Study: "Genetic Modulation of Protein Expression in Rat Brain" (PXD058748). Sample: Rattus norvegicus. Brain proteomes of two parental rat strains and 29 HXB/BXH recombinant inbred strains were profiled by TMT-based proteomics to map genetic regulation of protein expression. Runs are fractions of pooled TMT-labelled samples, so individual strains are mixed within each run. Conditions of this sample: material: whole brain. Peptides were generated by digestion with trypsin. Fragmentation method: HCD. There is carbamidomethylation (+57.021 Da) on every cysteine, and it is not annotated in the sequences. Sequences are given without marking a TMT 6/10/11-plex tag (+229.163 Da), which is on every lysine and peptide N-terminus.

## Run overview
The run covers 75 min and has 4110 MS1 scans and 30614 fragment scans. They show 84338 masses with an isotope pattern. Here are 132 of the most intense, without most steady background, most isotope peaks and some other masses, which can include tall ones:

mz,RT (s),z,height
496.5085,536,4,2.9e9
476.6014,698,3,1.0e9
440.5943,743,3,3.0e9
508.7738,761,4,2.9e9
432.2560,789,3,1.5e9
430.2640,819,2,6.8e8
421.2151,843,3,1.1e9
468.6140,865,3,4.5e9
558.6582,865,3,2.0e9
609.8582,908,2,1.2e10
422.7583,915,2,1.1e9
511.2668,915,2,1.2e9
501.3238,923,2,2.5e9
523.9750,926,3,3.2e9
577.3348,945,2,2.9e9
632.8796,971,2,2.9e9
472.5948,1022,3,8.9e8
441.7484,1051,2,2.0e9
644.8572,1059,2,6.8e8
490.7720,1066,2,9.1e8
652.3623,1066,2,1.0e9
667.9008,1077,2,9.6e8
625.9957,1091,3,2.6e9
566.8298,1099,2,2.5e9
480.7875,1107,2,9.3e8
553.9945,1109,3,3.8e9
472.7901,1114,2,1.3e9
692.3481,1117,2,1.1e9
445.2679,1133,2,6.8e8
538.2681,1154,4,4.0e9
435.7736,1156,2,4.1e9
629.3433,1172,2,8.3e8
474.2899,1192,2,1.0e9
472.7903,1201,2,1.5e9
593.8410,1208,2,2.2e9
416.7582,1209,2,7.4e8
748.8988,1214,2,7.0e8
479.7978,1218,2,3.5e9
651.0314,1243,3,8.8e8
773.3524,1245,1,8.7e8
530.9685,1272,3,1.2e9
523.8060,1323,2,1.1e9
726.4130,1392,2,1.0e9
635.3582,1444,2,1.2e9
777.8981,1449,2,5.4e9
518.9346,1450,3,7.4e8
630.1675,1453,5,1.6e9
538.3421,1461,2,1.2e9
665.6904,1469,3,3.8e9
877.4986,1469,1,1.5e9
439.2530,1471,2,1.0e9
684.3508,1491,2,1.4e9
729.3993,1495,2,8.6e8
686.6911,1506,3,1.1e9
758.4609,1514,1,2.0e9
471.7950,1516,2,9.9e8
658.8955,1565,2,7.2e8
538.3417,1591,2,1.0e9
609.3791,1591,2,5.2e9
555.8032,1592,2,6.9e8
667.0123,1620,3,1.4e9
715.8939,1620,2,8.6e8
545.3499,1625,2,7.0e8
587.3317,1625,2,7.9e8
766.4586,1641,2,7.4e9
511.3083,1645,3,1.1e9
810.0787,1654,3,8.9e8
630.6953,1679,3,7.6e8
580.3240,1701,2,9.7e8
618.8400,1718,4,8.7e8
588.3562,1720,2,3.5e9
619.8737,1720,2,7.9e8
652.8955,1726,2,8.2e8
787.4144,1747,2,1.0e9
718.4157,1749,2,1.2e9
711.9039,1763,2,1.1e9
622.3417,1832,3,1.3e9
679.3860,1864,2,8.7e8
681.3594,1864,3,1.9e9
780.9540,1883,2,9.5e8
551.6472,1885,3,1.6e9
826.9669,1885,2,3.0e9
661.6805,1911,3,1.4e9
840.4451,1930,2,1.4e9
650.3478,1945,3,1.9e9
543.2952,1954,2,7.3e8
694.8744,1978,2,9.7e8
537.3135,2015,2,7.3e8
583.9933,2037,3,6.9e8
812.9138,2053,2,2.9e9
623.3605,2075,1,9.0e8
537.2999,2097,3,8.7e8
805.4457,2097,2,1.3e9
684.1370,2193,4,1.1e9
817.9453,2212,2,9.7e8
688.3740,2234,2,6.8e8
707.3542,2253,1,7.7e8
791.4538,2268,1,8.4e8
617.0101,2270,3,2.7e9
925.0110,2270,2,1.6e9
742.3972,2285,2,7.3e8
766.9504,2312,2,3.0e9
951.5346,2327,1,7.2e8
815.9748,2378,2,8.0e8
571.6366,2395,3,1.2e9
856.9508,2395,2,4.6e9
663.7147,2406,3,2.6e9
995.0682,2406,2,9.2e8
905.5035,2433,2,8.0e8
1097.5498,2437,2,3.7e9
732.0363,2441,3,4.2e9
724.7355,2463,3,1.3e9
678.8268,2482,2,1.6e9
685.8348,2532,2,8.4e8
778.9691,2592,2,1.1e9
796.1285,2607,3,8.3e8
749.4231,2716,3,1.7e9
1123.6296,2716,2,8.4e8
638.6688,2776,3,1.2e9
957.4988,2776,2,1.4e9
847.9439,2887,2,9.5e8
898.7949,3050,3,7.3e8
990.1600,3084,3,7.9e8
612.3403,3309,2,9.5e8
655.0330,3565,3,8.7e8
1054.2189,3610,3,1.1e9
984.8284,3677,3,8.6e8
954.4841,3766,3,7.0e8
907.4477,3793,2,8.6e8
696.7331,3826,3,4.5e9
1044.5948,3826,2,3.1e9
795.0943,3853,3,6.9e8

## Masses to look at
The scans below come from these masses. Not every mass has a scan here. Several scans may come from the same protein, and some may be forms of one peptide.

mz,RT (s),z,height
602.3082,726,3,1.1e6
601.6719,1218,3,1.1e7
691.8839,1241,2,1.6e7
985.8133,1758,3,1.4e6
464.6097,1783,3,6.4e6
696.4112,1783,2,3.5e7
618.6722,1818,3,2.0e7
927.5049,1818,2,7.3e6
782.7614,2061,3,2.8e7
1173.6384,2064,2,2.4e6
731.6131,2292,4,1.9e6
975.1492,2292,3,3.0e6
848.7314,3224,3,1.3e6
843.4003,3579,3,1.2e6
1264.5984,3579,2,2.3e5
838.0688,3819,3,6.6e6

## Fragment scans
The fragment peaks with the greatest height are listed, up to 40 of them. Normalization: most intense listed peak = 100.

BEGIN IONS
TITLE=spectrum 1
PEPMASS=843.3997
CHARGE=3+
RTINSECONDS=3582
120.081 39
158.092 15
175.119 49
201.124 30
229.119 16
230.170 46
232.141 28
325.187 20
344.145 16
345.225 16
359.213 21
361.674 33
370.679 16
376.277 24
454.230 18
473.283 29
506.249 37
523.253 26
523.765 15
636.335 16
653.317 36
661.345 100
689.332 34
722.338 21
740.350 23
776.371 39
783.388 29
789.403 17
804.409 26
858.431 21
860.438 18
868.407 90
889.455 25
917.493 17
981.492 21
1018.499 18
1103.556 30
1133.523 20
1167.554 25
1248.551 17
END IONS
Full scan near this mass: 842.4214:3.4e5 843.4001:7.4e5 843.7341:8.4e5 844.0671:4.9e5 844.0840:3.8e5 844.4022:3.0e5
Putative peptide: EM[+15.9949]FSQLADLDDELDGMGAIGR
Probability: 99%
Alternative assignments: none close
Peak annotations: 120.08 -> immonium F, 158.09 -> y1-NH3, 175.12 -> y1, 201.12 -> int DL-CO, 229.12 -> int DL, 230.17 -> tag ion, 232.14 -> y2, 344.15 -> int DLD, 345.23 -> y3, 359.21 -> b1, 473.28 -> y5, 506.25 -> b2, 653.32 -> b3, 661.35 -> y7, 722.34 -> b4-H2O, 740.35 -> b4, 776.37 -> y8, 804.41 -> b5-CH4SO, 868.41 -> b5, 889.46 -> y9, 917.49 -> b6-CH4SO, 981.49 -> b6, 1018.50 -> y10, 1103.56 -> b8-CH4SO, 1133.52 -> y11, 1167.55 -> b8, 1248.55 -> y12

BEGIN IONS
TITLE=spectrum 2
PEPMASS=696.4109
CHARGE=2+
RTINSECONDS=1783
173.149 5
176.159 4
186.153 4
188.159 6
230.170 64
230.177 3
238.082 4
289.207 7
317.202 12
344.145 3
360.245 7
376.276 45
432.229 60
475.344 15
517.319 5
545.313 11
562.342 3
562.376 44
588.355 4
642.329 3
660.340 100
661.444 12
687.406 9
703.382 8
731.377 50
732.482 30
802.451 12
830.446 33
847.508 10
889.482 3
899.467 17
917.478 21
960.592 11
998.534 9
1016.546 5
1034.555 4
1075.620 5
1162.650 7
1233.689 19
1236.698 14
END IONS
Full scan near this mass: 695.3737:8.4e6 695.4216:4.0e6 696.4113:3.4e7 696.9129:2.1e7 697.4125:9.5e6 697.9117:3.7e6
Putative peptide: SDLDAVSVK
Probability: 99%
Alternative assignments: none close
Peak annotations: 230.17 -> tag ion, 289.21 -> a1, 317.20 -> b1, 344.15 -> int DLD, 376.28 -> y1, 432.23 -> b2, 475.34 -> y2, 517.32 -> a3, 545.31 -> b3, 562.38 -> y3, 642.33 -> b4-H2O, 660.34 -> b4, 661.44 -> y4, 687.41 -> precursor-H2O(2+), 703.38 -> a5, 731.38 -> b5, 732.48 -> y5, 802.45 -> a6, 830.45 -> b6, 847.51 -> y6, 889.48 -> a7, 899.47 -> b7-H2O, 917.48 -> b7, 960.59 -> y7, 998.53 -> b8-H2O, 1016.55 -> b8, 1075.62 -> y8

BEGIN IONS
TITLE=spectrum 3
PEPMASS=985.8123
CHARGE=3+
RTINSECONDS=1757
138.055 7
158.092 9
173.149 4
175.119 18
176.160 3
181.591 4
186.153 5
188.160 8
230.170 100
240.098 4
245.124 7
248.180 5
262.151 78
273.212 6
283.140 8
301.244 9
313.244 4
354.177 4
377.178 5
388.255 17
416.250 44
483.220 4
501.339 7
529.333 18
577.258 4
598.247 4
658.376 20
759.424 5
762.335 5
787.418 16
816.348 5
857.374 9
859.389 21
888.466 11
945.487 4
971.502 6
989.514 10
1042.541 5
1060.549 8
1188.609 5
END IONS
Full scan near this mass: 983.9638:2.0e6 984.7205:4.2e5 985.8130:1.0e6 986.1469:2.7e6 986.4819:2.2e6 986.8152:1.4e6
Putative peptide: WIEETTAQQEM[+15.9949]M[+15.9949]KPGQAEDSR
Probability: 99%
Alternative assignments: none close
Peak annotations: 158.09 -> y1-NH3, 175.12 -> y1, 230.17 -> tag ion, 245.12 -> y2-NH3, 262.15 -> y2, 283.14 -> int PGQ, 354.18 -> int PGQA, 377.18 -> y3, 388.26 -> a1, 416.25 -> b1, 483.22 -> int PGQAE, 501.34 -> a2, 529.33 -> b2, 577.26 -> y5, 598.25 -> int PGQAED, 658.38 -> b3, 759.42 -> a4, 762.34 -> y7, 787.42 -> b4, 859.39 -> y8, 888.47 -> b5, 971.50 -> b6-H2O, 989.51 -> b6, 1042.54 -> b7-H2O, 1060.55 -> b7, 1188.61 -> b8

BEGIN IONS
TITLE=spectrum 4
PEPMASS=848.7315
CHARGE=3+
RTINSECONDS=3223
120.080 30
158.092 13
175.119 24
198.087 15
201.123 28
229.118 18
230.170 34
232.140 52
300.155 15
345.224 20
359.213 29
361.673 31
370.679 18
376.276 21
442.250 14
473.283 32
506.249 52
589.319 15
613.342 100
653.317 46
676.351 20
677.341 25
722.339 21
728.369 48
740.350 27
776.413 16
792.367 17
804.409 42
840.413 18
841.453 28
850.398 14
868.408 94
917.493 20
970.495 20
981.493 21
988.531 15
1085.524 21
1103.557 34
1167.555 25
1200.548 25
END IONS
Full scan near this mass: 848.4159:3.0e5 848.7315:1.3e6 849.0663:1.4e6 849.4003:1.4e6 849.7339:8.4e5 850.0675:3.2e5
Relative to scan 1, the neutral mass is about 16.00 Da heavier. Shared peaks include that scan's b4, b5, b6, b8, y1, y2, y3 and y5. Moved by the same mass: that scan's y7 to 677.34, y8 to 792.37.
Putative peptide: EM[+15.9949]FSQLADLDDELDGM[+15.9949]GAIGR
Probability: 99%
Alternative assignments: none close
Peak annotations: 120.08 -> immonium F, 158.09 -> y1-NH3, 175.12 -> y1, 201.12 -> int DL-CO, 229.12 -> int DL, 230.17 -> tag ion, 232.14 -> y2, 300.16 -> int LAD, 345.22 -> y3, 359.21 -> b1, 442.25 -> b2-CH4SO, 473.28 -> y5, 506.25 -> b2, 589.32 -> b3-CH4SO, 613.34 -> y7-CH4SO, 653.32 -> b3, 676.35 -> b4-CH4SO, 677.34 -> y7, 722.34 -> b4-H2O, 728.37 -> y8-CH4SO, 740.35 -> b4, 792.37 -> y8, 804.41 -> b5-CH4SO, 840.41 -> a5, 841.45 -> y9-CH4SO, 850.40 -> b5-H2O, 868.41 -> b5, 917.49 -> b6-CH4SO, 970.50 -> y10-CH4SO, 981.49 -> b6, 988.53 -> b7-CH4SO, 1085.52 -> y11-CH4SO, 1103.56 -> b8-CH4SO, 1167.56 -> b8, 1200.55 -> y12-CH4SO

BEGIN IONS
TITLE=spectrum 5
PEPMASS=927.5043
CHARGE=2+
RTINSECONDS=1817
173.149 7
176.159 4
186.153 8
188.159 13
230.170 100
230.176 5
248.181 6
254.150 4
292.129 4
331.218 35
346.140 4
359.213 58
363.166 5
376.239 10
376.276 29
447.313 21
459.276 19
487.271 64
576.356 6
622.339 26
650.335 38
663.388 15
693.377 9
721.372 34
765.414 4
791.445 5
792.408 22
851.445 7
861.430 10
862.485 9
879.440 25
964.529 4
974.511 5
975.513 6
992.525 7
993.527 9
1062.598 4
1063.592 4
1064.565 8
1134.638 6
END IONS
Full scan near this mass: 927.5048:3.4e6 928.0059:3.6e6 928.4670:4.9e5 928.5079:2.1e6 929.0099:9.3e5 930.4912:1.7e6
Putative peptide: EQYAASLAQSEAK
Probability: 99%
Alternative assignments: none close
Peak annotations: 230.17 -> tag ion, 292.13 -> int QY, 331.22 -> a1, 359.21 -> b1, 363.17 -> int QYA, 376.28 -> y1, 447.31 -> y2, 459.28 -> a2, 487.27 -> b2, 576.36 -> y3, 622.34 -> a3, 650.34 -> b3, 663.39 -> y4, 693.38 -> a4, 721.37 -> b4, 791.45 -> y5, 792.41 -> b5, 851.45 -> a6, 861.43 -> b6-H2O, 862.49 -> y6, 879.44 -> b6, 964.53 -> a7, 974.51 -> b7-H2O, 992.53 -> b7, 993.53 -> b7 M+1, 1062.60 -> y8, 1063.59 -> y8 M+1

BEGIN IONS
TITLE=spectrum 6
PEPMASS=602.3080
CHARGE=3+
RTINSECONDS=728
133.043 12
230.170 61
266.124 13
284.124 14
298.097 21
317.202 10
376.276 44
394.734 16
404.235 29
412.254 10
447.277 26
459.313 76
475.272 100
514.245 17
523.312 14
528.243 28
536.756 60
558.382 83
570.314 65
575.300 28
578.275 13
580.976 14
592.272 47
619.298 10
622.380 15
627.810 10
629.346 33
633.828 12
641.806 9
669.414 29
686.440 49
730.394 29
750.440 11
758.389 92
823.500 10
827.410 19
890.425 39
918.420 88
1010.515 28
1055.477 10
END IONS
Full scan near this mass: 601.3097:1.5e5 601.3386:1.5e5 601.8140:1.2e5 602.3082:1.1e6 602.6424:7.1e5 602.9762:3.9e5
Putative peptide: SSAPGECHQVM[+15.9949]K
Probability: 99%
Alternative assignments: none close
Peak annotations: 133.04 -> immonium C(cam), 230.17 -> tag ion, 266.12 -> int HQ, 284.12 -> int PGE, 298.10 -> int CH, 317.20 -> b1, 376.28 -> y1, 404.24 -> b2, 447.28 -> a3, 459.31 -> y2-CH4SO, 475.27 -> b3, 523.31 -> y2, 528.24 -> b8(2+), 558.38 -> y3-CH4SO, 580.98 -> precursor-CH4SO(3+), 592.27 -> b9(2+), 622.38 -> y3, 629.35 -> b5, 641.81 -> b10(2+), 686.44 -> y4-CH4SO, 730.39 -> a6, 750.44 -> y4, 758.39 -> b6, 823.50 -> y5-CH4SO, 890.43 -> a7, 918.42 -> b7, 1055.48 -> b8

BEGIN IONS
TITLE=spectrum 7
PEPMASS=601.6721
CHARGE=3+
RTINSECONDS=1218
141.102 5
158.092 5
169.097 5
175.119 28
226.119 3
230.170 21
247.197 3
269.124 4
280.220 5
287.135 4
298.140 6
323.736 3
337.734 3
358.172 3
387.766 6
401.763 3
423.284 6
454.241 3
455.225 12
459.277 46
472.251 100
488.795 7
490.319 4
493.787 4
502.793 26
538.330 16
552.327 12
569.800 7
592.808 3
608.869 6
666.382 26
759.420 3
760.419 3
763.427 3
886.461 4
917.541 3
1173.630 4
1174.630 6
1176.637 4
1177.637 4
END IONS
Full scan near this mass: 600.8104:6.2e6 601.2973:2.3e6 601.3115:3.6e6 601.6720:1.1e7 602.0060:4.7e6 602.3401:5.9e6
Putative peptide: KSQDSVLDPAER
Probability: 99%
Alternative assignments: none close
Peak annotations: 141.10 -> int PA-CO, 158.09 -> y1-NH3, 169.10 -> int PA, 175.12 -> y1, 230.17 -> tag ion, 287.14 -> y2-NH3, 298.14 -> int PAE, 337.73 -> b2(2+), 358.17 -> y3-NH3, 401.76 -> b3(2+), 454.24 -> y4-H2O, 455.23 -> y4-NH3, 459.28 -> b4(2+), 472.25 -> y4, 493.79 -> b5-H2O(2+), 502.79 -> b5(2+), 552.33 -> b6(2+), 608.87 -> b7(2+), 666.38 -> b8(2+), 886.46 -> y8, 917.54 -> b4

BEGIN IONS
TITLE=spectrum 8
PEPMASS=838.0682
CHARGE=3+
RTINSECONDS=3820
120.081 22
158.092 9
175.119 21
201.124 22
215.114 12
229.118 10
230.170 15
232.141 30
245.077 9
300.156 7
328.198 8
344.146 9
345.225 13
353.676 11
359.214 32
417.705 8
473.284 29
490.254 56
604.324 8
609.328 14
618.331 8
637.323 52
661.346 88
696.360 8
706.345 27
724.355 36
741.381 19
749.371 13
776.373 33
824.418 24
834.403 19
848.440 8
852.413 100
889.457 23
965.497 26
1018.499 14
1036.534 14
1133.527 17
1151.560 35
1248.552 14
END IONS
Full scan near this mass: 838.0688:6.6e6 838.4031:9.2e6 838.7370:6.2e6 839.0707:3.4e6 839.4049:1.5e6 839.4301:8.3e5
Against scan 1, the neutral mass is about 15.99 Da lighter. The peaks in common include scan 1's y3, y5, y7, y8, y9, y10, y11 and y12. Shifted by that mass: that scan's b2 to 490.25, b3 to 637.32, b4 to 724.36, b5 to 852.41, b6 to 965.50.
Putative peptide: EMFSQLADLDDELDGMGAIGR
Probability: 99%
Alternative assignments: none close
Peak annotations: 120.08 -> immonium F, 158.09 -> y1-NH3, 175.12 -> y1, 201.12 -> int DL-CO, 215.11 -> y2-NH3, 229.12 -> int DL, 230.17 -> tag ion, 232.14 -> y2, 245.08 -> int DE, 300.16 -> int LAD, 328.20 -> y3-NH3, 344.15 -> int DLD, 345.23 -> y3, 359.21 -> b1, 473.28 -> y5, 490.25 -> b2, 604.32 -> y6, 609.33 -> a3, 637.32 -> b3, 661.35 -> y7, 696.36 -> a4, 706.35 -> b4-H2O, 724.36 -> b4, 776.37 -> y8, 824.42 -> a5, 834.40 -> b5-H2O, 852.41 -> b5, 889.46 -> y9, 965.50 -> b6, 1018.50 -> y10, 1036.53 -> b7, 1133.53 -> y11, 1151.56 -> b8, 1248.55 -> y12

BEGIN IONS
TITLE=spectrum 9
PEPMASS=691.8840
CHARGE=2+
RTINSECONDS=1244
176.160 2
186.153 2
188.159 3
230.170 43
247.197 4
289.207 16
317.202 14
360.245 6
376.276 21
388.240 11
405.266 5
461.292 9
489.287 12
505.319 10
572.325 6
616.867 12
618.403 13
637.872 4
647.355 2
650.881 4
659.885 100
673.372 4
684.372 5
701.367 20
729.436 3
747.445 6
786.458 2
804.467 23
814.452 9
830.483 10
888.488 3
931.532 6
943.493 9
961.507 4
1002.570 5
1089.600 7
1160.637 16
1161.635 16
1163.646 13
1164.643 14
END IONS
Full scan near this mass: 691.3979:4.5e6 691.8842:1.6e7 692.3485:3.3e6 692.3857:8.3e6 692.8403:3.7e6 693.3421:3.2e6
Putative peptide: SATM[+15.9949]ELEK
Probability: 99%
Alternative assignments: none close
Peak annotations: 230.17 -> tag ion, 289.21 -> a1, 317.20 -> b1, 360.25 -> a2, 376.28 -> y1, 388.24 -> b2, 461.29 -> a3, 489.29 -> b3, 505.32 -> y2, 572.33 -> b4-CH4SO, 618.40 -> y3, 659.89 -> precursor-CH4SO(2+), 701.37 -> b5-CH4SO, 729.44 -> y4-H2O, 747.45 -> y4, 814.45 -> b6-CH4SO, 830.48 -> y5-CH4SO, 931.53 -> y6-CH4SO, 943.49 -> b7-CH4SO, 1002.57 -> y7-CH4SO

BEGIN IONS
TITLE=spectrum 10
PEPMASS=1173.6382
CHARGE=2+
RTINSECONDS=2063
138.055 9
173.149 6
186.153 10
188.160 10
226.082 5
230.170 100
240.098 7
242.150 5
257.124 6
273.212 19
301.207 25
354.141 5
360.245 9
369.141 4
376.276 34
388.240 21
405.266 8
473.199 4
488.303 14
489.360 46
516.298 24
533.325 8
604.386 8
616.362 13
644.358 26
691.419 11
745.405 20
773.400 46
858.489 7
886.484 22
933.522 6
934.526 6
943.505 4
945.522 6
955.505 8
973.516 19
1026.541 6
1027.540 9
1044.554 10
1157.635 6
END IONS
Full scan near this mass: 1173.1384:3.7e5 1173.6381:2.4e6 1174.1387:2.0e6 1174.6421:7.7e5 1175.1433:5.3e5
Putative peptide: ASQQELSALQQNQSDLK
Probability: 99%
Alternative assignments: none close
Peak annotations: 230.17 -> tag ion, 242.15 -> int LQ, 257.12 -> int QQ, 273.21 -> a1, 301.21 -> b1, 360.25 -> a2, 376.28 -> y1, 388.24 -> b2, 473.20 -> int SQQE, 488.30 -> a3, 489.36 -> y2, 516.30 -> b3, 604.39 -> y3, 616.36 -> a4, 644.36 -> b4, 691.42 -> y4, 745.41 -> a5, 773.40 -> b5, 858.49 -> a6, 886.48 -> b6, 933.52 -> y6, 934.53 -> y6 M+1, 945.52 -> a7, 955.51 -> b7-H2O, 973.52 -> b7, 1026.54 -> b8-H2O, 1044.55 -> b8, 1157.64 -> b9

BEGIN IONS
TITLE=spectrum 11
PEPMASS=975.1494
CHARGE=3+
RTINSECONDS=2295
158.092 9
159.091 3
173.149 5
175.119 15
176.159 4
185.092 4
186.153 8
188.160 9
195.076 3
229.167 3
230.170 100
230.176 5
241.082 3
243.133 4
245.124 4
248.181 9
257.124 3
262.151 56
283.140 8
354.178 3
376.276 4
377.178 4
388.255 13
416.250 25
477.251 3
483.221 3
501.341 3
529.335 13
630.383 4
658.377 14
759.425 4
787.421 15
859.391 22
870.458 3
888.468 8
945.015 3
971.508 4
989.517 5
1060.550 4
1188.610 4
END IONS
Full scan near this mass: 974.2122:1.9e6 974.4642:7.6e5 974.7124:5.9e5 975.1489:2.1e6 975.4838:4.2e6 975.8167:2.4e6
Relative to scan 3, the neutral mass is about 31.99 Da lighter. Recurring here: scan 3's b5, b6, b7, b8, y1, y2, y3 and y8.
Putative peptide: WIEETTAQQEMMKPGQAEDSR
Probability: 99%
Alternative assignments: none close
Peak annotations: 158.09 -> y1-NH3, 159.09 -> immonium W, 175.12 -> y1, 230.17 -> tag ion, 243.13 -> int IE, 245.12 -> y2-NH3, 257.12 -> int QQ, 262.15 -> y2, 283.14 -> int PGQ, 354.18 -> int PGQA, 377.18 -> y3, 388.26 -> a1, 416.25 -> b1, 483.22 -> int PGQAE, 501.34 -> a2, 529.34 -> b2, 630.38 -> a3, 658.38 -> b3, 759.43 -> a4, 787.42 -> b4, 859.39 -> y8, 870.46 -> b5-H2O, 888.47 -> b5, 971.51 -> b6-H2O, 989.52 -> b6, 1060.55 -> b7, 1188.61 -> b8

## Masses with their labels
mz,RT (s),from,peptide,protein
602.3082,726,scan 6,SSAPGECHQVM[+15.9949]K,Macf1
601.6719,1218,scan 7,KSQDSVLDPAER,Macf1
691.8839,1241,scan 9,SATM[+15.9949]ELEK,Macf1
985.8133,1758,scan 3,WIEETTAQQEM[+15.9949]M[+15.9949]KPGQAEDSR,Macf1
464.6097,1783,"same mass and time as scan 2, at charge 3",SDLDAVSVK,Macf1
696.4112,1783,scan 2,SDLDAVSVK,Macf1
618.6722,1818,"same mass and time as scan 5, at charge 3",EQYAASLAQSEAK,Macf1
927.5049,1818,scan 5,EQYAASLAQSEAK,Macf1
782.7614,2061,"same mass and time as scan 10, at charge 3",ASQQELSALQQNQSDLK,Macf1
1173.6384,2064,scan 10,ASQQELSALQQNQSDLK,Macf1
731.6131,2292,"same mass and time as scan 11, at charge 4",WIEETTAQQEMMKPGQAEDSR,Macf1
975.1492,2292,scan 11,WIEETTAQQEMMKPGQAEDSR,Macf1
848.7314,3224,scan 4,EM[+15.9949]FSQLADLDDELDGM[+15.9949]GAIGR,Macf1
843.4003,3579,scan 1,EM[+15.9949]FSQLADLDDELDGMGAIGR,Macf1
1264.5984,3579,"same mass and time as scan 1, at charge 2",EM[+15.9949]FSQLADLDDELDGMGAIGR,Macf1
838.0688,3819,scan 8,EMFSQLADLDDELDGMGAIGR,Macf1

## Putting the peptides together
- Scans 1, 2, 3, 4, 5, 6, 7, 8, 9, 10 and 11: 8 peptides of Microtubule-actin cross-linking factor 1 (Macf1, D3ZHV2). These scans cover residues 56-67, 980-991, 1106-1114, 1290-1310, 1577-1593, 1794-1806, 3068-3088 and 3978-3985 of its 5430 residues.